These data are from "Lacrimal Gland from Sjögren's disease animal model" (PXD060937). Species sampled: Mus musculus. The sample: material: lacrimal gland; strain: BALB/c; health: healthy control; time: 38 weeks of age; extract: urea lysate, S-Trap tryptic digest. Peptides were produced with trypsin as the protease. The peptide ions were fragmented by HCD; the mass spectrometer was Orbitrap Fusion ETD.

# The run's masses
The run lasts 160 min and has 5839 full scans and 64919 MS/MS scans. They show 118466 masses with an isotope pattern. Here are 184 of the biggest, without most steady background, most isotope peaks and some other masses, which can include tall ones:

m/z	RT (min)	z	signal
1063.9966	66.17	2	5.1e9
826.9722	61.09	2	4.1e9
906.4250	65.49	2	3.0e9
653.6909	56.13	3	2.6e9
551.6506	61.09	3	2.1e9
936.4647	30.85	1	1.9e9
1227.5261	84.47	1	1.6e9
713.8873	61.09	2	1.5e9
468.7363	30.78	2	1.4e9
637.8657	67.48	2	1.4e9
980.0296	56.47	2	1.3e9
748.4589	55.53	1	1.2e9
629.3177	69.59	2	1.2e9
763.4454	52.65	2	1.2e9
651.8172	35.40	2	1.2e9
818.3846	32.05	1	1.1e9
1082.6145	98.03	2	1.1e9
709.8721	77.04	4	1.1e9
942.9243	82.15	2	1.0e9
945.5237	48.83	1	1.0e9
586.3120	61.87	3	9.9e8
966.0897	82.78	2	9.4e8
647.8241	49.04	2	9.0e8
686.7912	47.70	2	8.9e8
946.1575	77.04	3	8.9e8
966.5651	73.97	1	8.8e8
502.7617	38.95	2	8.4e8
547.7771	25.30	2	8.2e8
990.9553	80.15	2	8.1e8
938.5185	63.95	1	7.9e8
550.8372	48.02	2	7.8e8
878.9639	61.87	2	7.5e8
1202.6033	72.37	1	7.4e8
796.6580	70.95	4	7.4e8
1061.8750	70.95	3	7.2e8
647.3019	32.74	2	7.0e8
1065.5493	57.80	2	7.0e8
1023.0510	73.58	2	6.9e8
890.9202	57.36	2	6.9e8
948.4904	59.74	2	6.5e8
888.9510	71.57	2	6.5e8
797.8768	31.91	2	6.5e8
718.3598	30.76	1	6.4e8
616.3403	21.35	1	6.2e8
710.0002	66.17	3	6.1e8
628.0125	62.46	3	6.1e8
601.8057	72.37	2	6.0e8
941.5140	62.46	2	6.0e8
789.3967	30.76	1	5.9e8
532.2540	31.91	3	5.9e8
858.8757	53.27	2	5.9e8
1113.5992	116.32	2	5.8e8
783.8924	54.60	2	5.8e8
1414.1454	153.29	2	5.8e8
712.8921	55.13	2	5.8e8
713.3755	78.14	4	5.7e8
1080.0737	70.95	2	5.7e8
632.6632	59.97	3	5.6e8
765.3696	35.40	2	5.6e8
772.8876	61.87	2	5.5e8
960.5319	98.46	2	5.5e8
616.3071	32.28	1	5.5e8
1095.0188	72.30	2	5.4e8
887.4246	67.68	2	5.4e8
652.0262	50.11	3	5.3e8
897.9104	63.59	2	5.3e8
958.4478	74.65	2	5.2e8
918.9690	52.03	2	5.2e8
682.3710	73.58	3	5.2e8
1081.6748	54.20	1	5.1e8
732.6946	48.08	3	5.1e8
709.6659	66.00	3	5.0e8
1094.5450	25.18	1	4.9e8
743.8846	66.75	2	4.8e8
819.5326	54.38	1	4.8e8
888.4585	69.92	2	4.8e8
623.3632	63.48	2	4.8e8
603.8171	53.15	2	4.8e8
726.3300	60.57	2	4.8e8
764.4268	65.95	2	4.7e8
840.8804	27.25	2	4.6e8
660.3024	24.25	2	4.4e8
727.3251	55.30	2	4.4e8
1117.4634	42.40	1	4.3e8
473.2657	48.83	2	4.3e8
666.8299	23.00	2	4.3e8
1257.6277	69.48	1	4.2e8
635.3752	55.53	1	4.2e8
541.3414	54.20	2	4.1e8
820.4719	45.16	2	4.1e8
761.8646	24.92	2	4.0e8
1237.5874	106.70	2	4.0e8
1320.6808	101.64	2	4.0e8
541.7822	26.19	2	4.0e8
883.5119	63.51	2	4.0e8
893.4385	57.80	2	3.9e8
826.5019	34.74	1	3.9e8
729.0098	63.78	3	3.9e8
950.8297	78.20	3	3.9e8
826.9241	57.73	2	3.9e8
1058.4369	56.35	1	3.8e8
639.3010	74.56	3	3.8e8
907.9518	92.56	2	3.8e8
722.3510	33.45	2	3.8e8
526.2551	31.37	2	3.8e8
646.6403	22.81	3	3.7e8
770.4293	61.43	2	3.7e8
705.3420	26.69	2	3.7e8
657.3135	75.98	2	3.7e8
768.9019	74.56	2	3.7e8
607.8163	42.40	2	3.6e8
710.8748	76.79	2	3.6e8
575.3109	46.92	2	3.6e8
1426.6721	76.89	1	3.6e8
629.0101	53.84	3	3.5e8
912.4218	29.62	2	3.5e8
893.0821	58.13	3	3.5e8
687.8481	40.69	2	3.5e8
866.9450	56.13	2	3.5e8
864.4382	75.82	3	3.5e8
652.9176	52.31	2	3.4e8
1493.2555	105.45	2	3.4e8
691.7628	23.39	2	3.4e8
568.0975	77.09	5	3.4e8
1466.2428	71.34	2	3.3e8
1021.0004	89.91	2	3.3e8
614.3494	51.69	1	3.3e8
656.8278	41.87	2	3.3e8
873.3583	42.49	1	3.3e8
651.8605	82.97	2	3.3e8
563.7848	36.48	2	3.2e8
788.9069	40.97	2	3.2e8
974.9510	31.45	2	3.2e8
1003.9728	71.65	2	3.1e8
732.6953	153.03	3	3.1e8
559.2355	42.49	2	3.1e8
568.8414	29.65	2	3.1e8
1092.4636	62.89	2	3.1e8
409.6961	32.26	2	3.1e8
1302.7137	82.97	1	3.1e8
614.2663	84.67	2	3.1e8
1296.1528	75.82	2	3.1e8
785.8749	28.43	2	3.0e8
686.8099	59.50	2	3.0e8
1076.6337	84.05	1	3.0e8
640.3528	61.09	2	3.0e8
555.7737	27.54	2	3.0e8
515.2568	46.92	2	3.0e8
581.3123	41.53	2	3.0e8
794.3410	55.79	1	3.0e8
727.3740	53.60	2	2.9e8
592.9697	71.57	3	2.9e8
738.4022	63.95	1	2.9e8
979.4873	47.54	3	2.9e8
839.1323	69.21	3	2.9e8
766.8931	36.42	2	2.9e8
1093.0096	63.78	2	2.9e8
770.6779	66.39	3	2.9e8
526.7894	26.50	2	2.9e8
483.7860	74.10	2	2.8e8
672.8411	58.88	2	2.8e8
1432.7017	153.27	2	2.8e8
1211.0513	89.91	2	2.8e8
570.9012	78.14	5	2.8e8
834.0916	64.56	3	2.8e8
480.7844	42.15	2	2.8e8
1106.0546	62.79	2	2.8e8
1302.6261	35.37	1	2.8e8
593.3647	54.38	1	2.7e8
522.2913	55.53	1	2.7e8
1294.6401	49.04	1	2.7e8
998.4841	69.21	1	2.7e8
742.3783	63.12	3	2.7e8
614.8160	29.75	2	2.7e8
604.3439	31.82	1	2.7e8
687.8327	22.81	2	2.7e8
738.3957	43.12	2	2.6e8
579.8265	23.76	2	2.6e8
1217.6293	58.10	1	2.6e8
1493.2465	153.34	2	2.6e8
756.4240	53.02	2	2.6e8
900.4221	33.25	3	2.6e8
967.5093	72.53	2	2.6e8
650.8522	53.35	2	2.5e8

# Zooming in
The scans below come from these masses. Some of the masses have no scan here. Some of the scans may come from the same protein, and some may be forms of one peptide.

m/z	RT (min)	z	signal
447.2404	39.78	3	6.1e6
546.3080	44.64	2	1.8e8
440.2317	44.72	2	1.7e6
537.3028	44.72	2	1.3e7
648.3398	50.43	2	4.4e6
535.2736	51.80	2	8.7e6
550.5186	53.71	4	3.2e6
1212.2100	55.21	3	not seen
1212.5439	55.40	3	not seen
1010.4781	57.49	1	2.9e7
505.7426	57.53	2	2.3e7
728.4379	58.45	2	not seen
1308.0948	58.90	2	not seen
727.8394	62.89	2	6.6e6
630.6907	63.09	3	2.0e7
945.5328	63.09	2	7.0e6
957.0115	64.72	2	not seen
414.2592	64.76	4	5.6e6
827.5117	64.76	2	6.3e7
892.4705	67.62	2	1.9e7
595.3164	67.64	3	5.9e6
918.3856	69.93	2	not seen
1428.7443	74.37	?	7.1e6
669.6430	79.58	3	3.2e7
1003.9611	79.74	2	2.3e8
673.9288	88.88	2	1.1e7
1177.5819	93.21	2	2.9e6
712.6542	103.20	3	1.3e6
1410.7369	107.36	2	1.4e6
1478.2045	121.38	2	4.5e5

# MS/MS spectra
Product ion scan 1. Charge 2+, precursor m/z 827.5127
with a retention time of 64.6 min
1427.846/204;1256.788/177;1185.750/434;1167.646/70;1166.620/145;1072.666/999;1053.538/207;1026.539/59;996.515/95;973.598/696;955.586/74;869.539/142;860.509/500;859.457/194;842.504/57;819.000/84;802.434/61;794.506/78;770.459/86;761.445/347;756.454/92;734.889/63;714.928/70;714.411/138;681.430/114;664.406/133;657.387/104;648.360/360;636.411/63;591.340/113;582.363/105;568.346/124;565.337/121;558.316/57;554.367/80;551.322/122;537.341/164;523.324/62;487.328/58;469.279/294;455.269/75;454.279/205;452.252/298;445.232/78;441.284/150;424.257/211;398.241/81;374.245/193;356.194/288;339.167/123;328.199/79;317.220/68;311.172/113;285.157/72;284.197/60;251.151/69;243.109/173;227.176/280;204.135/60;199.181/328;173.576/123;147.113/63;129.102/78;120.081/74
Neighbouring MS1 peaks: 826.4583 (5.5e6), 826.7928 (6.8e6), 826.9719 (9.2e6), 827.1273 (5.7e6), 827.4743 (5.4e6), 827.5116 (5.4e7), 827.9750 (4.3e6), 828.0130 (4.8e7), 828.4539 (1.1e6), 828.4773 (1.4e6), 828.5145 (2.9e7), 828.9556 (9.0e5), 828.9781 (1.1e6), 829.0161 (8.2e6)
Marked peaks: 147.113 (y1), 204.135 (y2), 317.220 (y3), 454.279 (y4), 591.340 (y5), 648.360 (y6), 761.445 (y7), 860.509 (y8), 973.598 (y9), 1072.666 (y10), 1185.750 (y11), 1256.788 (y12), 1427.846 (y14), 227.176 (b2), 284.197 (b3), 398.241 (b4), 469.279 (b5), 582.363 (b6), 681.430 (b7), 129.102 (y1-H2O), 452.252 (b5-NH3), 565.337 (b6-NH3), 664.406 (b7-NH3), 199.181 (a2), 441.284 (a5), 554.367 (a6), 819.000 (precursor-NH3 2+), 243.109 (int GNA), 251.151 (int HL), 285.157 (int LGN), 356.194 (int LGNA), 445.232 (int LGHH)
Rank 1: LLGNAIVIVLGHHLGK
Confidence in the match: 99%
Protein: Hemoglobin subunit beta-2 (Hbb-b2, P02089) (or a close relative)
Another precursor seems to contribute: LLFILGHGPLTSEQK, charge 2, m/z 826.97; its peaks: 374.245 (b3), 487.328 (b4), 802.434 (y7), 859.457 (y8), 996.515 (y9), 1053.538 (y10), 1166.620 (y11)

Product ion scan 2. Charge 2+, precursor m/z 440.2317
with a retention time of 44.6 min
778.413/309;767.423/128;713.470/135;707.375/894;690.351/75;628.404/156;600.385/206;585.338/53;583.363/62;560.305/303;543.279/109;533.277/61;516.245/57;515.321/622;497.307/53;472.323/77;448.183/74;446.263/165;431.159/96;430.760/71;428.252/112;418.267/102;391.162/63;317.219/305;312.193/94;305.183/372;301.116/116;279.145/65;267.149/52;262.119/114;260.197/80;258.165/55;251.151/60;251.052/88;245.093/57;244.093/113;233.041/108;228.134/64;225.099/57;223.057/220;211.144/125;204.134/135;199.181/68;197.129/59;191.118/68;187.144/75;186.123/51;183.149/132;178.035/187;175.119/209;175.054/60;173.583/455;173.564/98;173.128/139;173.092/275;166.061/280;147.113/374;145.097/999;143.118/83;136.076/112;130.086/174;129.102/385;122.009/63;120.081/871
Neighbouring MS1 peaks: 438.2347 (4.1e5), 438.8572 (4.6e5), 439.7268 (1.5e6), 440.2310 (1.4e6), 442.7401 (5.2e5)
Marked peaks: 147.113 (y1), 260.197 (y2), 317.219 (y3), 446.263 (y4), 560.305 (y5), 707.375 (y6), 778.413 (y7), 173.092 (b2), 129.102 (y1-H2O), 130.086 (y1-NH3), 428.252 (y4-H2O), 543.279 (y5-NH3), 690.351 (y6-NH3), 145.097 (a2), 244.093 (int NE), 262.119 (int FN), 301.116 (int NEG), 391.162 (int FNE), 448.183 (int FNEG), 120.081 (Imm-F)
Rank 1: TAFNEGLK
Confidence in the match: 99%
Protein: Hemoglobin subunit beta-2 (Hbb-b2, P02089) (or a close relative)

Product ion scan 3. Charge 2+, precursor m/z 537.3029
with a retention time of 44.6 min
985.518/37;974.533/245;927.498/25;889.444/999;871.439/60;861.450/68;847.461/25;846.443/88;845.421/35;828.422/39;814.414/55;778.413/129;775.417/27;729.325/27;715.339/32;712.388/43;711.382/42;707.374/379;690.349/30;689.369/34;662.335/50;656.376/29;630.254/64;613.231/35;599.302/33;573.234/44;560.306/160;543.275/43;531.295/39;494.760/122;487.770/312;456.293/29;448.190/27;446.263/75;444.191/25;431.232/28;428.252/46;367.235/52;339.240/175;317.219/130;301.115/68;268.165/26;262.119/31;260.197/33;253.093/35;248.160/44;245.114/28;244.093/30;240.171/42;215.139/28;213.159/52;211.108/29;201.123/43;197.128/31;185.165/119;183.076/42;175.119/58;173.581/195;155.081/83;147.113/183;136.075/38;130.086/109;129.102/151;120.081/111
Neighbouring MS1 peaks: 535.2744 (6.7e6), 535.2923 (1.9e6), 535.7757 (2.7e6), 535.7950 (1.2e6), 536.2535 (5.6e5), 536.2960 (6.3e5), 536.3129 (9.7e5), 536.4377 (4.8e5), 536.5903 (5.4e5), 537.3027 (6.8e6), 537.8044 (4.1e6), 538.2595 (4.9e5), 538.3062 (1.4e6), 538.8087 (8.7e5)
Compared with scan 2, this peptide measures about 194.14 Da heavier. Shared peaks include that scan's y1, y2, y3, y4, y5, y6 and y7. Shifted by that mass: scan 2's b2 to 367.235 (b4 here).
Marked peaks: 147.113 (y1), 260.197 (y2), 317.219 (y3), 446.263 (y4), 560.306 (y5), 707.374 (y6), 778.413 (y7), 861.450 (y8), 431.232 (y8 2+), 974.533 (y9), 487.770 (y9 2+), 213.159 (b2), 367.235 (b4), 814.414 (b8), 927.498 (b9), 129.102 (y1-H2O), 130.086 (y1-NH3), 428.252 (y4-H2O), 543.275 (y5-NH3), 689.369 (y6-H2O), 690.349 (y6-NH3), 185.165 (a2), 339.240 (a4), 155.081 (int T(-18.01)A), 197.128 (int IT(-18.01)), 244.093 (int NE), 262.119 (int FN), 268.165 (int IT(-18.01)A), 301.115 (int NEG), 120.081 (Imm-F)
Rank 1: VIT(-18.01)AFNEGLK
Confidence in the match: 90%
Protein: Hemoglobin subunit beta-2 (Hbb-b2, P02089) (or a close relative)

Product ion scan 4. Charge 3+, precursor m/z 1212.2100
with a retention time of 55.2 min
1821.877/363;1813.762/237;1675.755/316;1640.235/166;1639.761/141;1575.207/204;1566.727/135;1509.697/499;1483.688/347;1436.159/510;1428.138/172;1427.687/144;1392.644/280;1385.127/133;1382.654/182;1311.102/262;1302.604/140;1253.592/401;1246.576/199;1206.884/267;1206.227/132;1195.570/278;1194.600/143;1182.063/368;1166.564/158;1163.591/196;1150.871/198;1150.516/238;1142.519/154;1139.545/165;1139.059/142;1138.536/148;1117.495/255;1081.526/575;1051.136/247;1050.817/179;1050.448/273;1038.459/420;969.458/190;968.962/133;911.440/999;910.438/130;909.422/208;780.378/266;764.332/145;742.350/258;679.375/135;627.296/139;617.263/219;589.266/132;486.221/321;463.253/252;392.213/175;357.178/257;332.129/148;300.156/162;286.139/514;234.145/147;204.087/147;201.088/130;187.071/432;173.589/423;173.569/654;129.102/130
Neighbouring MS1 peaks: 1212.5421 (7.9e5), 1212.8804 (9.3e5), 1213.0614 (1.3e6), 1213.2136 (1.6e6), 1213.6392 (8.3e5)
Marked peaks: 234.145 (y2), 392.213 (y4), 463.253 (y5), 780.378 (y8), 909.422 (y9), 1038.459 (y10), 1166.564 (y11), 1253.592 (y12), 627.296 (y12 2+), 1382.654 (y13), 1483.688 (y14), 742.350 (y14 2+), 1821.877 (y18), 911.440 (y18 2+), 968.962 (y19 2+), 1081.526 (y21 2+), 1138.536 (y22 2+), 1182.063 (y23 2+), 1246.576 (y24 2+), 1311.102 (y25 2+), 1392.644 (y26 2+), 1436.159 (y27 2+), 1509.697 (y28 2+), 1575.207 (y29 2+), 1639.761 (y30 2+), 187.071 (b2), 286.139 (b3), 357.178 (b4), 486.221 (b5), 617.263 (b6), 764.332 (b7), 1813.762 (b16), 1428.138 (b26 2+), 129.102 (y1-H2O), 1302.604 (y25-NH3 2+), 1566.727 (y29-NH3 2+), 589.266 (a6), 1206.227 (precursor-H2O 3+), 201.088 (int AE), 300.156 (int EVA), 332.129 (int AEM), 969.458 (y19 2+ iso1)
Rank 1: GEVAEMFSYEESNPKDPAAVTESKEESTEASASK
Confidence in the match: 99%
Protein: a variant or close relative of Signal peptide peptidase (Hm13, Q9D8V0)

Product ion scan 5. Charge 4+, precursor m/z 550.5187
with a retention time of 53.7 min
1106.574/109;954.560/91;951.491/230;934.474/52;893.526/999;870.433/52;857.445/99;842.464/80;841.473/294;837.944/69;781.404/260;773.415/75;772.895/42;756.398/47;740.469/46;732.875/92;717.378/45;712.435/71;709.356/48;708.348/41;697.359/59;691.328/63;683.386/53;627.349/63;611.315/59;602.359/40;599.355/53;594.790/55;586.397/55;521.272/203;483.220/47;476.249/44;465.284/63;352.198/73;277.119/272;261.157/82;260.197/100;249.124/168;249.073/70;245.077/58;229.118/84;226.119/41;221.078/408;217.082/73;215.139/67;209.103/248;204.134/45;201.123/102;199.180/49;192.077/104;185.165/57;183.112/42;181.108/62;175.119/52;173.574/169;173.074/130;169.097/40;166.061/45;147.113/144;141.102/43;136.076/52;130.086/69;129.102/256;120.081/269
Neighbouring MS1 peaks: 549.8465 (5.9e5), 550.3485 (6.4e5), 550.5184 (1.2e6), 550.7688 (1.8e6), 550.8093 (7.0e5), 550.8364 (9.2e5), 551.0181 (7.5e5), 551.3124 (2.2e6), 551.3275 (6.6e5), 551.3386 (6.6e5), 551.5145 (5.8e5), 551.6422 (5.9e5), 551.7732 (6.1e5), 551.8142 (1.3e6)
Marked peaks: 147.113 (y1), 261.157 (y2), 717.378 (y6), 951.491 (y8), 476.249 (y8 2+), 697.359 (y12 2+), 732.875 (y13 2+), 781.404 (y14 2+), 521.272 (y14 3+), 837.944 (y15 2+), 249.073 (b2), 129.102 (y1-H2O), 130.086 (y1-NH3), 772.895 (y14-NH3 2+), 221.078 (a2), 483.220 (int PAENA), 611.315 (int PAENAK), 120.081 (Imm-F)
Rank 1: C(+45.99)VFELPAENAKPHDVEINK
Confidence in the match: 99%
Protein: Vesicle-associated membrane protein-associated protein B (Vapb, Q9QY76)

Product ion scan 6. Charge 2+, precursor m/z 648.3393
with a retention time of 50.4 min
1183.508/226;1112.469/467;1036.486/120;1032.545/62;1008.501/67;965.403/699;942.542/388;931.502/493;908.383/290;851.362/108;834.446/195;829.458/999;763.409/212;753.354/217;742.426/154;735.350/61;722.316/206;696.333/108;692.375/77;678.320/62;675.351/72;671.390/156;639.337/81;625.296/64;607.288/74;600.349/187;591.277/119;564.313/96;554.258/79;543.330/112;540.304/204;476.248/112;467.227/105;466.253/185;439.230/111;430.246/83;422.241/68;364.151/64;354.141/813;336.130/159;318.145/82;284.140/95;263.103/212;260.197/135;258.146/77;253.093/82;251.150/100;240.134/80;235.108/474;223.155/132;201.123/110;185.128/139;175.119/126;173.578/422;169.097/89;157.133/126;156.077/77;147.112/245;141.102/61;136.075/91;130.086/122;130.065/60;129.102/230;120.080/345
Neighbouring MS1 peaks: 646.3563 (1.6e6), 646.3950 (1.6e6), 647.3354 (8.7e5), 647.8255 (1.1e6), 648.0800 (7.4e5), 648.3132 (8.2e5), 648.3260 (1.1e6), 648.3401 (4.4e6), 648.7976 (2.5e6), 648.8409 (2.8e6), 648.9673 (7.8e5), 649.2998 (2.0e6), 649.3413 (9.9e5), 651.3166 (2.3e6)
Marked peaks: 147.112 (y1), 260.197 (y2), 543.330 (y4), 600.349 (y5), 671.390 (y6), 742.426 (y7), 829.458 (y8), 942.542 (y9), 540.304 (y10 2+), 354.141 (b3), 467.227 (b4), 554.258 (b5), 625.296 (b6), 696.333 (b7), 753.354 (b8), 1036.486 (b10), 129.102 (y1-H2O), 130.086 (y1-NH3), 336.130 (b3-H2O), 607.288 (b6-H2O), 678.320 (b7-H2O), 735.350 (b8-H2O), 439.230 (a4), 639.337 (precursor-H2O 2+)
Rank 1: TDHISAAGPWLK
Confidence in the match: 99%
Protein: Aconitate hydratase, mitochondrial (Aco2, Q99KI0)

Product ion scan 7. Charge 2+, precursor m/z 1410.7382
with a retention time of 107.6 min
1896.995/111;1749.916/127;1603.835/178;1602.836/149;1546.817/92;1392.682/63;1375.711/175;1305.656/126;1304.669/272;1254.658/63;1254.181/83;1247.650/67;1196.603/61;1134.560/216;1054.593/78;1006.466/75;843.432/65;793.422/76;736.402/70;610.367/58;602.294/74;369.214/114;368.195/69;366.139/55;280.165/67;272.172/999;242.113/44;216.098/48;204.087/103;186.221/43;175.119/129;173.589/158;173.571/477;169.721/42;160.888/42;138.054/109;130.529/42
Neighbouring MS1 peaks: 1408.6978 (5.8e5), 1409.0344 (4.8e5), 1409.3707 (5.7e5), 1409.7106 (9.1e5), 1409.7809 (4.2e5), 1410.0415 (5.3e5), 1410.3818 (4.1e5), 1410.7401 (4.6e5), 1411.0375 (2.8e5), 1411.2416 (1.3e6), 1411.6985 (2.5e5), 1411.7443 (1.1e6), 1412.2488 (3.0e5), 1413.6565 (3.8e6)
Marked peaks: 175.119 (y1), 272.172 (y2), 602.294 (y5), 843.432 (y7), 1134.560 (y10), 1247.650 (y11), 1304.669 (y12), 1375.711 (y13), 1602.836 (y16), 1749.916 (y17), 1896.995 (y18), 216.098 (b3), 1196.603 (y24-NH3 2+), 736.402 (b9-H2O), 793.422 (b10-H2O), 369.214 (int PSLA), 1603.835 (y16 iso1)
Rank 1: AGSVPSLAAGLFFGGLAGLGAYQLSQDPR
Confidence in the match: 90%
Protein: Transmembrane protein 14C (Tmem14c, Q9CQN6)

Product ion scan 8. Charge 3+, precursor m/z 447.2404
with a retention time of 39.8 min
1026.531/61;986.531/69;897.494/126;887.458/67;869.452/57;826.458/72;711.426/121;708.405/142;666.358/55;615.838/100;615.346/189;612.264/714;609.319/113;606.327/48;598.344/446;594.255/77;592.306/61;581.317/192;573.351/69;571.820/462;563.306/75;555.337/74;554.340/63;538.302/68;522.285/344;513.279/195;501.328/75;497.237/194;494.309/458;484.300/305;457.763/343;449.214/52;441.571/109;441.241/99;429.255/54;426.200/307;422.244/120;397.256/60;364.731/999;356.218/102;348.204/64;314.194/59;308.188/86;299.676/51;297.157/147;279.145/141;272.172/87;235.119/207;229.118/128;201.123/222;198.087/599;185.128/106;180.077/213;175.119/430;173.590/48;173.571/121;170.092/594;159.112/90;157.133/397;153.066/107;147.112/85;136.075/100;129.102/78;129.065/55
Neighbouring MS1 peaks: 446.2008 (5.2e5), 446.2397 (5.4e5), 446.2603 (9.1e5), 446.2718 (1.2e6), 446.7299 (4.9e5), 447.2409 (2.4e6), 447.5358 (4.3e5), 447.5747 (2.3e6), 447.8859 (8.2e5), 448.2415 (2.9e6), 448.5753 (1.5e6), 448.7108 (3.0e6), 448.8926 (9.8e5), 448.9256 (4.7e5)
Marked peaks: 175.119 (y1), 308.188 (y6 2+), 364.731 (y7 2+), 612.264 (b7), 598.344 (y6-NH3), 299.676 (y6-NH3 2+), 711.426 (y7-NH3), 356.218 (y7-NH3 2+), 594.255 (b7-H2O), 441.241 (precursor-H2O 3+), 441.571 (precursor-NH3 3+)
Rank 1: GPSEGPSLGRGAVR
Confidence in the match: 25%
Lower-ranked matches: other - 75%
Protein: AF4/FMR2 family member 1 (Aff1, O88573), if the peptide is right

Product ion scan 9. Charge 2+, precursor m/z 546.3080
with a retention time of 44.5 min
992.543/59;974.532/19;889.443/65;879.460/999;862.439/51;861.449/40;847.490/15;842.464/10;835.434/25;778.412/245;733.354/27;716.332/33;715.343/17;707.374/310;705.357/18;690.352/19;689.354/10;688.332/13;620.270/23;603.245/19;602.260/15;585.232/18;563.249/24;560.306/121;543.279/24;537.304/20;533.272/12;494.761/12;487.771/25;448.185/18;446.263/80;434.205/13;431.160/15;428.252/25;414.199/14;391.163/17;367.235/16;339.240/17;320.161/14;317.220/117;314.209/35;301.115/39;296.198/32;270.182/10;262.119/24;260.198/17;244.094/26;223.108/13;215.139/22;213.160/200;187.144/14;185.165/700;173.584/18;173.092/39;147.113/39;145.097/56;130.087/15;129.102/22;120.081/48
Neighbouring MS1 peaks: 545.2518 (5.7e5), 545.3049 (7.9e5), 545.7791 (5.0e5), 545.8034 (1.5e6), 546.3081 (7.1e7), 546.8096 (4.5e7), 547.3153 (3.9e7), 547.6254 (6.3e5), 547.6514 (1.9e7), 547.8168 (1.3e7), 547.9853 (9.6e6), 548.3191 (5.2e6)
Relative to scan 3, the neutral mass is about 18.01 Da heavier. Recurring here: scan 3's b2, y1, y2, y3, y4, y5, y6 and y7. Shifted by that mass: scan 3's y8 to 879.460, y9 to 992.543.
Marked peaks: 147.113 (y1), 260.198 (y2), 317.220 (y3), 446.263 (y4), 560.306 (y5), 707.374 (y6), 778.412 (y7), 879.460 (y8), 992.543 (y9), 213.160 (b2), 314.209 (b3), 129.102 (y1-H2O), 130.087 (y1-NH3), 428.252 (y4-H2O), 543.279 (y5-NH3), 690.352 (y6-NH3), 861.449 (y8-H2O), 862.439 (y8-NH3), 974.532 (y9-H2O), 487.771 (y9-H2O 2+), 296.198 (b3-H2O), 367.235 (b4-H2O), 185.165 (a2), 537.304 (precursor-H2O 2+), 145.097 (int TA-CO), 173.092 (int TA), 187.144 (int IT-CO), 215.139 (int IT), 244.094 (int NE), 262.119 (int FN), 301.115 (int NEG), 320.161 (int TAF), 391.163 (int FNE), 414.199 (int NEGL), 434.205 (int TAFN), 448.185 (int FNEG), 120.081 (Imm-F)
Rank 1: VITAFNEGLK
Confidence in the match: 99%
Protein: Hemoglobin subunit beta-2 (Hbb-b2, P02089) (or a close relative)

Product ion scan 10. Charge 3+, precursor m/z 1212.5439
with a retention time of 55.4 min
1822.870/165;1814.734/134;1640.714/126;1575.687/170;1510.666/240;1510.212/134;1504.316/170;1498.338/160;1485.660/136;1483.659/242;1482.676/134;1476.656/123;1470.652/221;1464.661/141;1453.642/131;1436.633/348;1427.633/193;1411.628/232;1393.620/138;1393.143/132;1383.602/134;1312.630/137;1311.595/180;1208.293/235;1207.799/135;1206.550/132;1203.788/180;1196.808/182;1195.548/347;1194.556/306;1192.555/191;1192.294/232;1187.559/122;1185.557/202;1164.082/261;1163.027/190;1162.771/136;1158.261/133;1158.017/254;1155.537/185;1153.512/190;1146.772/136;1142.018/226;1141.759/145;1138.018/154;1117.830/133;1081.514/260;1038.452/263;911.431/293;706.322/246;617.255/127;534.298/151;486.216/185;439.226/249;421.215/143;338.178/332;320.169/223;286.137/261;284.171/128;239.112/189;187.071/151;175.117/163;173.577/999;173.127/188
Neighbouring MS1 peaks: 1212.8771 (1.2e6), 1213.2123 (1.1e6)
Compared with scan 4, this peptide measures about 1.00 Da heavier. Recurring here: scan 4's b2, b3, b5, b6, y10, y14, y18 2+ and y21 2+. Moved by the same mass, divided by the ion's charge: that scan's b16 to 1814.734, y25 2+ to 1311.595, y27 2+ to 1436.633, y29 2+ to 1575.687.
Marked peaks: 1038.452 (y10), 1483.659 (y14), 911.431 (y18 2+), 1081.514 (y21 2+), 1311.595 (y25 2+), 1436.633 (y27 2+), 1575.687 (y29 2+), 187.071 (b2), 286.137 (b3), 486.216 (b5), 617.255 (b6), 1814.734 (b16), 1427.633 (y27-H2O 2+)
Rank 1: GEVAEMFSYEESN(+0.98)PKDPAAVTESKEESTEASASK
Confidence in the match: 75%
Lower-ranked matches: GEVAEMFSYEESNPKDPAAVTESKEESTEASASK at M+1 - 10%; other - 15%
Protein: a variant or close relative of Signal peptide peptidase (Hm13, Q9D8V0)

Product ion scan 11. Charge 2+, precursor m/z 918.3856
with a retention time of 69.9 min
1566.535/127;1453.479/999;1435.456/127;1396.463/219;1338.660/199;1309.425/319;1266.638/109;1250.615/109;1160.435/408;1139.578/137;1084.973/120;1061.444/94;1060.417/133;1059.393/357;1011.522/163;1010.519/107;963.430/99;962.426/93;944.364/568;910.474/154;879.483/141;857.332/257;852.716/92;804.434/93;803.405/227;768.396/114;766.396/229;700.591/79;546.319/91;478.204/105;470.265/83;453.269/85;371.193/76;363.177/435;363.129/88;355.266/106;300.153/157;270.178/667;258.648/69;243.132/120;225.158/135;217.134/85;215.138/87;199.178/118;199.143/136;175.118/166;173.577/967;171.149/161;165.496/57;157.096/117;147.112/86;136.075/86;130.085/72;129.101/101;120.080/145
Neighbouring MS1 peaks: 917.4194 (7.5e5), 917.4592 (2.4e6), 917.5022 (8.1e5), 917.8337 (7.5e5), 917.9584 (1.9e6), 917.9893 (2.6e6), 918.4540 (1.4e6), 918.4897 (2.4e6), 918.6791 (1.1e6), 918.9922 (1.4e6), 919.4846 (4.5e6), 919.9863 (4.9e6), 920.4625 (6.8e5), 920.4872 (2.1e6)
Marked peaks: 175.118 (y1), 363.177 (y3), 478.204 (y4), 857.332 (y7), 944.364 (y8), 1059.393 (y9), 1160.435 (y10), 1309.425 (y11), 1396.463 (y12), 1453.479 (y13), 157.096 (b2), 270.178 (b3), 1435.456 (y13-H2O), 129.101 (a2), 136.075 (Imm-Y)
Rank 1: VGLIGSC(+45.99)TN(+0.98)SSYEDMGR
Confidence in the match: 99%
Protein: Aconitate hydratase, mitochondrial (Aco2, Q99KI0)

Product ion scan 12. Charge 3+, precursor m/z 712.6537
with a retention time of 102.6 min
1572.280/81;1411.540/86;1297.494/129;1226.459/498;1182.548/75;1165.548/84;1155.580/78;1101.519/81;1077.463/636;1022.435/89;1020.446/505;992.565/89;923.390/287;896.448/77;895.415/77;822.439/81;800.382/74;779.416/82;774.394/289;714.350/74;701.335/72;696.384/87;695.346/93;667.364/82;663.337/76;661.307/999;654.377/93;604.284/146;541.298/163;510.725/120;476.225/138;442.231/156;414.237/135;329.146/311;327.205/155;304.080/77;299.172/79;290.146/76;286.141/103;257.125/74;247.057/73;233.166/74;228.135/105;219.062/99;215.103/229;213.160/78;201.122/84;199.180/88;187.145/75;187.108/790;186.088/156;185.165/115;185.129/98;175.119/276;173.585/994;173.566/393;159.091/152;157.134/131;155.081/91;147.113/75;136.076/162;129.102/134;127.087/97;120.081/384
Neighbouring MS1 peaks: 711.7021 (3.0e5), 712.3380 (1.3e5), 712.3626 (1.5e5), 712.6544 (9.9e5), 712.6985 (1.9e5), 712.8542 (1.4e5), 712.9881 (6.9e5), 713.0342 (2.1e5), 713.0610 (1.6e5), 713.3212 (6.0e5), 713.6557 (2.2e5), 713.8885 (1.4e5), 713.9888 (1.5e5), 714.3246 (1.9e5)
Marked peaks: 175.119 (y1), 290.146 (y2), 476.225 (y3), 604.284 (y4), 661.307 (y5), 774.394 (y6), 923.390 (y7), 1020.446 (y8), 510.725 (y8 2+), 1077.463 (y9), 1226.459 (y10), 1297.494 (y11), 1411.540 (y12), 215.103 (b2), 329.146 (b4), 442.231 (b5), 541.298 (b6), 654.377 (b7), 895.415 (y16-H2O 2+), 822.439 (b9-NH3), 187.108 (a2), 414.237 (a5), 127.087 (int GP-CO), 155.081 (int GP), 157.134 (int LA-CO), 185.129 (int LA), 185.165 (int IV-CO), 186.088 (int AN), 213.160 (int IV), 219.062 (int PC(+45.99)-CO), 228.135 (int GGI), 247.057 (int PC(+45.99)), 257.125 (int ANA), 299.172 (int LAN), 304.080 (int C(+45.99)GP), 327.205 (int VGGI), 159.091 (Imm-W)
Rank 1: DVGGIVLANAC(+45.99)GPC(+45.99)IGQWDR
Confidence in the match: 99%
Protein: Aconitate hydratase, mitochondrial (Aco2, Q99KI0)

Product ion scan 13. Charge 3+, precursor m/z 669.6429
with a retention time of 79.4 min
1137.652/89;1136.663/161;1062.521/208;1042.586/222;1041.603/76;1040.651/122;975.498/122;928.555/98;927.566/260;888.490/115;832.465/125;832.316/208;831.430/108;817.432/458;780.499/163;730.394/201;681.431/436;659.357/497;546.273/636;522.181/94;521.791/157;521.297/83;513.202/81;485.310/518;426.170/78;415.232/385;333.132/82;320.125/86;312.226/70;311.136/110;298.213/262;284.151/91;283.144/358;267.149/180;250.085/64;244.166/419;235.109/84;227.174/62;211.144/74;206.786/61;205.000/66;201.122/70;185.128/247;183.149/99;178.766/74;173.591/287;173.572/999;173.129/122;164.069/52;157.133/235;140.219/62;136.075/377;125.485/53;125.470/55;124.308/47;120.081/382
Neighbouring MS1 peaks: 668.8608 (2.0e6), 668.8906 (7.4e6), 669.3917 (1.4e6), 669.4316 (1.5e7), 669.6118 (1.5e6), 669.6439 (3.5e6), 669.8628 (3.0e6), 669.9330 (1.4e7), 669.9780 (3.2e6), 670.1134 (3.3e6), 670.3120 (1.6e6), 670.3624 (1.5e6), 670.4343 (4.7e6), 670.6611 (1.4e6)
Marked peaks: 244.166 (y2), 415.232 (y4), 546.273 (y5), 659.357 (y6), 730.394 (y7), 817.432 (y8), 975.498 (y10), 1062.521 (y11), 311.136 (b2), 426.170 (b3), 513.202 (b4), 832.316 (b7), 283.144 (a2), 157.133 (int AI-CO), 173.129 (int LS-CO), 185.128 (int AI), 201.122 (int LS), 235.109 (int SF), 320.125 (int FGD), 120.081 (Imm-F), 136.075 (Imm-Y)
Rank 1: YFDSFGDLSSASAIMGNPK
Confidence in the match: 99%
Protein: Hemoglobin subunit beta-2 (Hbb-b2, P02089) (or a close relative)

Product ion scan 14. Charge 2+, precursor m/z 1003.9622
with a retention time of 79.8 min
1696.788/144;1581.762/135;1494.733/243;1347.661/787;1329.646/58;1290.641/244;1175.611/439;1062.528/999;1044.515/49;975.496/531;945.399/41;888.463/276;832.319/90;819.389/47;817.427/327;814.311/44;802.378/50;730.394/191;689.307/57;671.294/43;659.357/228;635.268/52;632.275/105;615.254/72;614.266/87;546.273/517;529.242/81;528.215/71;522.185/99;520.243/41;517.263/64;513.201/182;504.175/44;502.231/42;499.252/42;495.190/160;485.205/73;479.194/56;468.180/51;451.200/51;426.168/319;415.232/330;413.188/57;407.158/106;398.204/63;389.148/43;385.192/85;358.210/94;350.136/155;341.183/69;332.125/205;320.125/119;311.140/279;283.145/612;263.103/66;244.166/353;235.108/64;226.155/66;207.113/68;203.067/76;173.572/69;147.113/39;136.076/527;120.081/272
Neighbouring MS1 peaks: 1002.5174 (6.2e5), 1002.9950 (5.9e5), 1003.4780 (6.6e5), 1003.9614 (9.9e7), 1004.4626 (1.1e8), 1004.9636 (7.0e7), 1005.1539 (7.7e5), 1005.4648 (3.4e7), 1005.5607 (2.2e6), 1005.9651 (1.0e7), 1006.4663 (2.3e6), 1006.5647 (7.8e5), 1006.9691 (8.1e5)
Same neutral mass as scan 13, in a different charge state and at about the same time. Recurring here: that scan's y2, y4, y5, y6, y7, y8, y10 and y11.
Marked peaks: 147.113 (y1), 244.166 (y2), 358.210 (y3), 415.232 (y4), 546.273 (y5), 659.357 (y6), 730.394 (y7), 817.427 (y8), 888.463 (y9), 975.496 (y10), 1062.528 (y11), 1175.611 (y12), 1290.641 (y13), 1347.661 (y14), 1494.733 (y15), 1581.762 (y16), 1696.788 (y17), 311.140 (b2), 426.168 (b3), 513.201 (b4), 832.319 (b7), 945.399 (b8), 226.155 (y2-H2O), 341.183 (y3-NH3), 398.204 (y4-NH3), 529.242 (y5-NH3), 1044.515 (y11-H2O), 1329.646 (y14-H2O), 495.190 (b4-H2O), 814.311 (b7-H2O), 283.145 (a2), 485.205 (a4), 203.067 (int DS), 207.113 (int SF-CO), 235.108 (int SF), 263.103 (int FD), 320.125 (int FGD), 332.125 (int FDS-H2O), 350.136 (int FDS), 407.158 (int DSFG), 120.081 (Imm-F), 136.076 (Imm-Y)
Rank 1: YFDSFGDLSSASAIMGNPK
Confidence in the match: 99%
Protein: Hemoglobin subunit beta-2 (Hbb-b2, P02089) (or a close relative)

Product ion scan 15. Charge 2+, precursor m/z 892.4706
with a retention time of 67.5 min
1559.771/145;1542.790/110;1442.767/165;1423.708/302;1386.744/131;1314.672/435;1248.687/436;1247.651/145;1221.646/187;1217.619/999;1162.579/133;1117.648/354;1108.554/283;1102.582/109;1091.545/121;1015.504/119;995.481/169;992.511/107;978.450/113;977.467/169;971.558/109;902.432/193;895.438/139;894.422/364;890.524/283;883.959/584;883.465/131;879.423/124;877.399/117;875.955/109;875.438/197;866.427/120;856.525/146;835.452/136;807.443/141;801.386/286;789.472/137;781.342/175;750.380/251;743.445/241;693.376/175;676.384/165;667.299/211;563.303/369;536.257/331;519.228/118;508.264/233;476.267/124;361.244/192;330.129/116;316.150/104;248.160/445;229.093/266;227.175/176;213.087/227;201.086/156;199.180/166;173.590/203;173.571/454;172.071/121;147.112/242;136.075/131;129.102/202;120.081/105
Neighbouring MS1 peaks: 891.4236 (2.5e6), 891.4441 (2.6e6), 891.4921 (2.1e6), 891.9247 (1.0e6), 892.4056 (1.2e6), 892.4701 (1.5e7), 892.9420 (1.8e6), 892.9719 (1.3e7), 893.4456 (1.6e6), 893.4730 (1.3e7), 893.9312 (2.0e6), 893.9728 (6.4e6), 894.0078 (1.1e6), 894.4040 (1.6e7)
Marked peaks: 147.112 (y1), 248.160 (y2), 361.244 (y3), 476.267 (y4), 563.303 (y5), 676.384 (y6), 789.472 (y7), 890.524 (y8), 1117.648 (y10), 1248.687 (y11), 693.376 (y12 2+), 1442.767 (y13), 835.452 (y16 2+), 172.071 (b2), 229.093 (b3), 536.257 (b6), 667.299 (b7), 781.342 (b8), 894.422 (b9), 995.481 (b10), 1108.554 (b11), 1221.646 (b12), 1423.708 (b14), 129.102 (y1-H2O), 519.228 (b6-NH3), 877.399 (b9-NH3), 977.467 (b10-H2O), 978.450 (b10-NH3), 1091.545 (b11-NH3), 508.264 (a6), 866.427 (a9), 883.465 (precursor-H2O 2+), 883.959 (precursor-NH3 2+), 199.180 (int LL-CO), 227.175 (int LL), 316.150 (int LSD)
Rank 1: NGGLGHMNITLLSDITK
Confidence in the match: 99%
Protein: Thioredoxin-dependent peroxide reductase, mitochondrial (Prdx3, P20108)
Another precursor seems to contribute: AEEYEFLTPMEEAPK, charge 2, m/z 892.41; its peaks: 201.086 (b2), 330.129 (b3), 801.386 (y7), 902.432 (y8), 1162.579 (y10)

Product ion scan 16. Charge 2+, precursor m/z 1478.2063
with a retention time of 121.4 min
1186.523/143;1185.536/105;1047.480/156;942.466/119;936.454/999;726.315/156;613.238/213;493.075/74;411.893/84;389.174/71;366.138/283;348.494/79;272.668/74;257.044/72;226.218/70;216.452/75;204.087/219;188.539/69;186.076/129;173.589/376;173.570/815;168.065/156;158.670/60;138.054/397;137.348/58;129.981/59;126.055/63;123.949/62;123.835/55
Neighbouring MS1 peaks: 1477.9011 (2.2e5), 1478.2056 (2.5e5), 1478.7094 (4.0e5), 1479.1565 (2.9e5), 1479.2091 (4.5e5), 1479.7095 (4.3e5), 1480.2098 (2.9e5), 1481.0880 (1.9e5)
Marked peaks: 613.238 (y5), 726.315 (y6), 936.454 (y8), 1185.536 (y20 2+), 942.466 (b8), 1047.480 (y9-NH3)
Rank 1: LLEETQLDMSEFDNLLQPIIDTC(+45.99)TK
Confidence in the match: 60%
Lower-ranked matches: other - 40%
Protein: Calcium homeostasis endoplasmic reticulum protein (Cherp, Q8CGZ0), if the peptide is right

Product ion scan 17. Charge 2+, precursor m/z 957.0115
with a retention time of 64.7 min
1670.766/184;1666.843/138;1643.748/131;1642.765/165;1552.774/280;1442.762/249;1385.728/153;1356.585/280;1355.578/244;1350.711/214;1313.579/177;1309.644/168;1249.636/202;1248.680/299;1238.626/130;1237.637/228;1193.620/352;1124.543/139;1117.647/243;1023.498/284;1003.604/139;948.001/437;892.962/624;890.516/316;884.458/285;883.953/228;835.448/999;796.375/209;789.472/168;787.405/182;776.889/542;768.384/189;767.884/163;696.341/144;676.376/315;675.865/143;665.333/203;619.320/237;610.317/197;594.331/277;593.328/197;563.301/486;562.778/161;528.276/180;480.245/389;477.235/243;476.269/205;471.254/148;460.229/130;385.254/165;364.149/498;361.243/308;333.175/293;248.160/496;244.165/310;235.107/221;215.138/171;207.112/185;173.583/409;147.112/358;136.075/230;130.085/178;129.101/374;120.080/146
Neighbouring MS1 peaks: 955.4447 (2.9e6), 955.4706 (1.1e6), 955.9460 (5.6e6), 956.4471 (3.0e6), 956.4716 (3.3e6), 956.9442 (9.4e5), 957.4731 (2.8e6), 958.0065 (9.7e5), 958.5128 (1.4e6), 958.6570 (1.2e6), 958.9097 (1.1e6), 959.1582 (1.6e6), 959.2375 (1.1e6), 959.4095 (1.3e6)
Relative to scan 15, this peptide measures about 129.08 Da heavier. The peaks in common include that scan's y4, y5, y7, y8, y10, y11, y13 and y16 2+. Moved by the same mass: that scan's b6 to 665.333 (b7 here), b7 to 796.375 (b8 here), b9 to 1023.498 (b10 here), b10 to 1124.543 (b11 here), b11 to 1237.637 (b12 here).
Marked peaks: 147.112 (y1), 248.160 (y2), 361.243 (y3), 476.269 (y4), 563.301 (y5), 789.472 (y7), 890.516 (y8), 1003.604 (y9), 1117.647 (y10), 1248.680 (y11), 1385.728 (y12), 1442.762 (y13), 835.448 (y16 2+), 892.962 (y17 2+), 471.254 (b5), 528.276 (b6), 665.333 (b7), 796.375 (b8), 1023.498 (b10), 1124.543 (b11), 562.778 (b11 2+), 1237.637 (b12), 619.320 (b12 2+), 1350.711 (b13), 675.865 (b13 2+), 1552.774 (b15), 776.889 (b15 2+), 883.953 (b17 2+), 129.101 (y1-H2O), 130.085 (y1-NH3), 610.317 (b12-H2O 2+), 767.884 (b15-H2O 2+), 768.384 (b15-NH3 2+), 948.001 (precursor-H2O 2+), 215.138 (int IT), 884.458 (b17 2+ iso1)
Rank 1: KN(+0.98)GGLGHMNITLLSDITK
Confidence in the match: 99%
Protein: Thioredoxin-dependent peroxide reductase, mitochondrial (Prdx3, P20108)

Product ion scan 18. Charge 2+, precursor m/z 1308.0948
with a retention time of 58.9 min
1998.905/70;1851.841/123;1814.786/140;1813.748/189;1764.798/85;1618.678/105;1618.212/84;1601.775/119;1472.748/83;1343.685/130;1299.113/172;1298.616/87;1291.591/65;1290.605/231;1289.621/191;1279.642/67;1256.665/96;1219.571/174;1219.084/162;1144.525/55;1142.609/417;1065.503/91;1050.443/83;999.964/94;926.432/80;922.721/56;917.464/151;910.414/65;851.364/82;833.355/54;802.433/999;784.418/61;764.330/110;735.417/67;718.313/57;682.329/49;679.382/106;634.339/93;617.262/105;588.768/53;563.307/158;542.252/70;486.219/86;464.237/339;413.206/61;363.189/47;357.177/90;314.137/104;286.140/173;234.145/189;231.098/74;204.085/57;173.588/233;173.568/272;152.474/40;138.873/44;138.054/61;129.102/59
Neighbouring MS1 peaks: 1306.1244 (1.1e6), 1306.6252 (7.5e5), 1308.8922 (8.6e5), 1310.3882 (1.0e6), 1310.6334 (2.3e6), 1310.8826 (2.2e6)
Relative to scan 4, the neutral mass is about 1019.43 Da lighter. Shared peaks include scan 4's b3, b4, b5, b6, b7, b16 and y2. Moved by the same mass, divided by the ion's charge: that scan's y18 to 802.433 (y8 here), y27 2+ to 926.432 (y17 2+ here), y28 2+ to 999.964 (y18 2+ here), y29 2+ to 1065.503 (y19 2+ here).
Marked peaks: 234.145 (y2), 363.189 (y3), 464.237 (y4), 563.307 (y5), 634.339 (y6), 802.433 (y8), 917.464 (y9), 1142.609 (y11), 1256.665 (y12), 1343.685 (y13), 1472.748 (y14), 1601.775 (y15), 1851.841 (y17), 926.432 (y17 2+), 1998.905 (y18), 999.964 (y18 2+), 1065.503 (y19 2+), 286.140 (b3), 357.177 (b4), 486.219 (b5), 617.262 (b6), 764.330 (b7), 851.364 (b8), 1813.748 (b16), 129.102 (y1-H2O), 784.418 (y8-H2O), 833.355 (b8-H2O), 1299.113 (precursor-H2O 2+), 231.098 (int TE)
Rank 1: GEVAEMFSYEESNPKDPAAVTESK
Confidence in the match: 99%
Protein: a variant or close relative of Signal peptide peptidase (Hm13, Q9D8V0)

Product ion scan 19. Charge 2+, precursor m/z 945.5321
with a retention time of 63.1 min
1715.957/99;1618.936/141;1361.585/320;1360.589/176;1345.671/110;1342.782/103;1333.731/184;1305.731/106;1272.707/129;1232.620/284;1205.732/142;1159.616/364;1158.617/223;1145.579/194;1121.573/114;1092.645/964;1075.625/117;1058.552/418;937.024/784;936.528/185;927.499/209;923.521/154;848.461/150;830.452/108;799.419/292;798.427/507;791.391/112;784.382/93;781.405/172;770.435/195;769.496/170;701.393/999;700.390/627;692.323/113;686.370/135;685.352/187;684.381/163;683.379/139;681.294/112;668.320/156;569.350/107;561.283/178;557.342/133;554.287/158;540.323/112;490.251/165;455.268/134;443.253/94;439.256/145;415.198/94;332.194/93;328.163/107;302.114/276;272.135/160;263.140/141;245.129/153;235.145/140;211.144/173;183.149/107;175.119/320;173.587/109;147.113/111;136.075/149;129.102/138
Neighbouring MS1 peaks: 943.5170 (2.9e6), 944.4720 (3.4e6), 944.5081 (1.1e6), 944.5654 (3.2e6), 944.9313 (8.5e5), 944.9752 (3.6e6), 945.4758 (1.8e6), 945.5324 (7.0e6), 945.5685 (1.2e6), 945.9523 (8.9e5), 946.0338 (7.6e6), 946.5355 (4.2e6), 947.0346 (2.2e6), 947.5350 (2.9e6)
Marked peaks: 175.119 (y1), 557.342 (y5), 769.496 (y7), 1092.645 (y10), 1205.732 (y11), 1342.782 (y12), 1618.936 (y14), 272.135 (b2), 685.352 (b5), 798.427 (b6), 1121.573 (b9), 561.283 (b9 2+), 1333.731 (b11), 1715.957 (b15), 540.323 (y5-NH3), 1075.625 (y10-NH3), 668.320 (b5-NH3), 781.405 (b6-NH3), 770.435 (a6), 1305.731 (a11), 936.528 (precursor-H2O 2+), 937.024 (precursor-NH3 2+), 439.256 (int PEIV), 136.075 (Imm-Y)
Rank 1: RDYLHLPPEIVPATLR
Confidence in the match: 90%
Protein: Small ribosomal subunit protein eS10 (Rps10, P63325)

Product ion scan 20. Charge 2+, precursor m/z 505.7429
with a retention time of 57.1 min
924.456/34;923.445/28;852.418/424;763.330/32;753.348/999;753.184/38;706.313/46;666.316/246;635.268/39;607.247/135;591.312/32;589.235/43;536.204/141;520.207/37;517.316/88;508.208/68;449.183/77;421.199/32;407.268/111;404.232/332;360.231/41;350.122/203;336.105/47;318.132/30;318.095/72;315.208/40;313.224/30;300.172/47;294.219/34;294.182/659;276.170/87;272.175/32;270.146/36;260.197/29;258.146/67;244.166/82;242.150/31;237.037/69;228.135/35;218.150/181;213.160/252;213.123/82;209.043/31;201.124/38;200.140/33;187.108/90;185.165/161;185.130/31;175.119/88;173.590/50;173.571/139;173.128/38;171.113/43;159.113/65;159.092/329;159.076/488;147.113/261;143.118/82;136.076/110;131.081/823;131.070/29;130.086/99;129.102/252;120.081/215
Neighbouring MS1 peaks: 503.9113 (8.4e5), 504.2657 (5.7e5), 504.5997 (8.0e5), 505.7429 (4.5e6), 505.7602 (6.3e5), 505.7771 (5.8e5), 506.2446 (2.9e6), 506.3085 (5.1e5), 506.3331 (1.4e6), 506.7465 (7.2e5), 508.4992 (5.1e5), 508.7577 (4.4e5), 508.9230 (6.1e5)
Marked peaks: 147.113 (y1), 218.150 (y2), 404.232 (y3), 517.316 (y4), 666.316 (y5), 753.348 (y6), 852.418 (y7), 923.445 (y8), 159.076 (b2), 258.146 (b3), 129.102 (y1-H2O), 130.086 (y1-NH3), 200.140 (y2-H2O), 201.124 (y2-NH3), 131.081 (a2), 143.118 (int AV-CO), 159.113 (int VS-CO), 171.113 (int AV), 187.108 (int VS), 209.043 (int SC(+45.99)-CO), 237.037 (int SC(+45.99)), 300.172 (int LW), 318.095 (int VSC(+45.99)-H2O), 336.105 (int VSC(+45.99)), 350.122 (int SC(+45.99)L), 520.207 (int C(+45.99)LWA), 536.204 (int SC(+45.99)LW), 159.092 (Imm-W)
Rank 1: SAVSC(+45.99)LWAK
Confidence in the match: 99%
Protein: Hemoglobin subunit beta-2 (Hbb-b2, P02089) (or a close relative)

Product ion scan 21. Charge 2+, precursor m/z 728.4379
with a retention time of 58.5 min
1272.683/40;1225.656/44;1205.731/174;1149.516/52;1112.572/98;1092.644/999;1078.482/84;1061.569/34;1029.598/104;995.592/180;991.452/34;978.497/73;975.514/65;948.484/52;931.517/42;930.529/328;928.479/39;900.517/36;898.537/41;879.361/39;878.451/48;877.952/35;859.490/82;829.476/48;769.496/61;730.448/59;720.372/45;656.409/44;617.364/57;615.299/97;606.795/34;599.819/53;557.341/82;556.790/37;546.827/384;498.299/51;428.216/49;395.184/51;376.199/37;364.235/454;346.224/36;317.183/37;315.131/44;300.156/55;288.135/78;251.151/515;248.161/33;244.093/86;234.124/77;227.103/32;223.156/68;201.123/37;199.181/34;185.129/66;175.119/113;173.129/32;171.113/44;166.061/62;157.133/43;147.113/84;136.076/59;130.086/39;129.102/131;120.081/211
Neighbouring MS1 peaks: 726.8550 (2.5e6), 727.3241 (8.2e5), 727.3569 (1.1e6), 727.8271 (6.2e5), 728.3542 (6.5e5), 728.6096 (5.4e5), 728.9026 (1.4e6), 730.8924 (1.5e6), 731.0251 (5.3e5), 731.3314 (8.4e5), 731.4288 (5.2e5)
Against scan 19, this peptide measures about 434.19 Da lighter. Shared peaks include that scan's y1, y5, y7, y10 and y11. Moved by the same mass: that scan's b6 to 364.235 (b3 here).
Marked peaks: 175.119 (y1), 557.341 (y5), 656.409 (y6), 769.496 (y7), 898.537 (y8), 995.592 (y9), 498.299 (y9 2+), 1092.644 (y10), 546.827 (y10 2+), 1205.731 (y11), 251.151 (b2), 364.235 (b3), 346.224 (b3-H2O), 223.156 (a2), 227.103 (int PE)
Rank 1: LHLPPEIVPATLR
Confidence in the match: 99%
Protein: Small ribosomal subunit protein eS10 (Rps10, P63325)

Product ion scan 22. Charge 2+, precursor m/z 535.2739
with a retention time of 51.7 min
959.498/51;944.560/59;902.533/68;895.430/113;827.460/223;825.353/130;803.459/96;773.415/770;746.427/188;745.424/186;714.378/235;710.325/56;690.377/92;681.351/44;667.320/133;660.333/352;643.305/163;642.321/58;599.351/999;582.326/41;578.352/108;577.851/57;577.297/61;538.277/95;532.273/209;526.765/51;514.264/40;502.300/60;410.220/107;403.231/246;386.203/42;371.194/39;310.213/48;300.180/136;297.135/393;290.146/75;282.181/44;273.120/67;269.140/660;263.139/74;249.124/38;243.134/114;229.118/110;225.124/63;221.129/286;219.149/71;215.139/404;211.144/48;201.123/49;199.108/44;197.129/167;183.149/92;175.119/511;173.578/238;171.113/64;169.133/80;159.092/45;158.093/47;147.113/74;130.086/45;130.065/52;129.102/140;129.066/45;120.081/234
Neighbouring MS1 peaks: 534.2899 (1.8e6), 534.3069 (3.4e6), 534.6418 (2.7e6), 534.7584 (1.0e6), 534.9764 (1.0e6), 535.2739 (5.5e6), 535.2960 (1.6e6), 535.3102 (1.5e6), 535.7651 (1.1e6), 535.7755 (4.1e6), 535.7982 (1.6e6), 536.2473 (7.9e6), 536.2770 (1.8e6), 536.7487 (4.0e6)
Marked peaks: -
Rank 1: not identified

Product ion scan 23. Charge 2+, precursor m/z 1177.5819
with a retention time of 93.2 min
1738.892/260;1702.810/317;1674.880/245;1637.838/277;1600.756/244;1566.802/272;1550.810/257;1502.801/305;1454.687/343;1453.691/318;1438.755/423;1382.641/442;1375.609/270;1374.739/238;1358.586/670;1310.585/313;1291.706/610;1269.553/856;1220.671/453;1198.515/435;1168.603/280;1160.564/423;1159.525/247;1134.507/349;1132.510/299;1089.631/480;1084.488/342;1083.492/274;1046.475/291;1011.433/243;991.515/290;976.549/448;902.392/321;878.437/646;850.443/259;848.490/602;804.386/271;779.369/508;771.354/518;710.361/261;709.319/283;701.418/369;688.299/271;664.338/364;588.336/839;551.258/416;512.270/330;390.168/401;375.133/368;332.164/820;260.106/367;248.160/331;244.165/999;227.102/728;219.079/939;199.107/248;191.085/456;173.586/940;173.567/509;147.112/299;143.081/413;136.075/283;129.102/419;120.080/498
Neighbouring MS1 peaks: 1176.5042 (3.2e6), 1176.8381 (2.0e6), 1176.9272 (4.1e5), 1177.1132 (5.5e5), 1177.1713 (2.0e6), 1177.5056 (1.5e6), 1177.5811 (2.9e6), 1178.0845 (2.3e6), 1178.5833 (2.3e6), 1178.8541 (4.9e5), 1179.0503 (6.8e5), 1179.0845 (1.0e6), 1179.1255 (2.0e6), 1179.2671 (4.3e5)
Marked peaks: 147.112 (y1), 244.165 (y2), 588.336 (y6), 701.418 (y7), 848.490 (y8), 976.549 (y9), 1089.631 (y10), 1220.671 (y11), 1291.706 (y12), 1438.755 (y13), 1566.802 (y14), 1637.838 (y15), 1738.892 (y16), 1134.507 (b11), 129.102 (y1-H2O), 1374.739 (y13-CH4SO), 1502.801 (y14-CH4SO), 1674.880 (y16-CH4SO), 375.133 (int MQD), 120.080 (Imm-F)
Rank 1: VAMQDATAQM(+15.99)AMLQFISSGLPK
Confidence in the match: 99%
Protein: Aconitate hydratase, mitochondrial (Aco2, Q99KI0)
Another precursor seems to contribute: SMLFMQWGQIVDHDM(+15.99)DFAPETEMGSDTYTK, charge 3, m/z 1176.17; its peaks: 219.079 (b2), 248.160 (y2), 332.164 (b3), 512.270 (y4), 771.354 (y7), 902.392 (y8), 1358.586 (y12)

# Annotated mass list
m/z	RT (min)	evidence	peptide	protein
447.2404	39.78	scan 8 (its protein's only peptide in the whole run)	GPSEGPSLGRGAVR (only a guess)	Aff1, if the peptide is right (rests on one peptide)
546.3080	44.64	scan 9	VITAFNEGLK	Hbb-b2 (or a close relative)
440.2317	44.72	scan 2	TAFNEGLK	Hbb-b2 (or a close relative)
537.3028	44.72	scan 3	VIT(-18.01)AFNEGLK	Hbb-b2 (or a close relative)
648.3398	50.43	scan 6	TDHISAAGPWLK	Aco2
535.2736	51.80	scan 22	not assigned	-
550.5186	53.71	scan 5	C(+45.99)VFELPAENAKPHDVEINK	Vapb
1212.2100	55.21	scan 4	GEVAEMFSYEESNPKDPAAVTESKEESTEASASK	a variant or close relative of Hm13
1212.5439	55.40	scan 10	GEVAEMFSYEESN(+0.98)PKDPAAVTESKEESTEASASK (uncertain)	a variant or close relative of Hm13
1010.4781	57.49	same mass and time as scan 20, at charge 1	SAVSC(+45.99)LWAK	Hbb-b2 (or a close relative)
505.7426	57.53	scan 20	SAVSC(+45.99)LWAK	Hbb-b2 (or a close relative)
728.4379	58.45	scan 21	LHLPPEIVPATLR	Rps10
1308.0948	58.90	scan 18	GEVAEMFSYEESNPKDPAAVTESK	a variant or close relative of Hm13
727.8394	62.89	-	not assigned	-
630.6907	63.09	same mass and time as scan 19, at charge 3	RDYLHLPPEIVPATLR	Rps10
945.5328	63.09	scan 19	RDYLHLPPEIVPATLR	Rps10
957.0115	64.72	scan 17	KN(+0.98)GGLGHMNITLLSDITK	Prdx3
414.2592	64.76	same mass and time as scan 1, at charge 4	LLGNAIVIVLGHHLGK	Hbb-b2 (or a close relative)
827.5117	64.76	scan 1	LLGNAIVIVLGHHLGK	Hbb-b2 (or a close relative)
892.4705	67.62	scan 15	NGGLGHMNITLLSDITK	Prdx3
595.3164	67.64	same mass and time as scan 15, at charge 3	NGGLGHMNITLLSDITK	Prdx3
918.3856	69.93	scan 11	VGLIGSC(+45.99)TN(+0.98)SSYEDMGR	Aco2
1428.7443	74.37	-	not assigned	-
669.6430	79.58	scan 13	YFDSFGDLSSASAIMGNPK	Hbb-b2 (or a close relative)
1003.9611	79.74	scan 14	YFDSFGDLSSASAIMGNPK	Hbb-b2 (or a close relative)
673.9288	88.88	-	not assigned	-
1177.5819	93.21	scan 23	VAMQDATAQM(+15.99)AMLQFISSGLPK	Aco2
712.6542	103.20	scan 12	DVGGIVLANAC(+45.99)GPC(+45.99)IGQWDR	Aco2
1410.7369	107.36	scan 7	AGSVPSLAAGLFFGGLAGLGAYQLSQDPR	Tmem14c
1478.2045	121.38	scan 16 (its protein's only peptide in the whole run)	LLEETQLDMSEFDNLLQPIIDTC(+45.99)TK (uncertain)	Cherp, if the peptide is right (rests on one peptide)

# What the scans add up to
- Scans 1, 2, 3, 9, 13, 14 and 20: 5 peptides of Hemoglobin subunit beta-2 (Hbb-b2, P02089). These scans cover residues 10-18, 42-60, 68-77 and 106-121 of its 147 residues.
- Scans 4, 10 and 18: 2 peptides of Signal peptide peptidase (Hm13, Q9D8V0) or of its close relatives.
- Scans 6, 11, 12 and 23: 4 peptides of Aconitate hydratase, mitochondrial (Aco2, Q99KI0). These scans cover residues 96-117, 379-395, 438-457 and 594-605 of its 780 residues.
- Scans 15 and 17: 2 peptides of Thioredoxin-dependent peroxide reductase, mitochondrial (Prdx3, P20108). These scans cover residues 150-167 of its 257 residues.
- Scans 19 and 21: 2 peptides of Small ribosomal subunit protein eS10 (Rps10, P63325). These scans cover residues 80-95 of its 165 residues.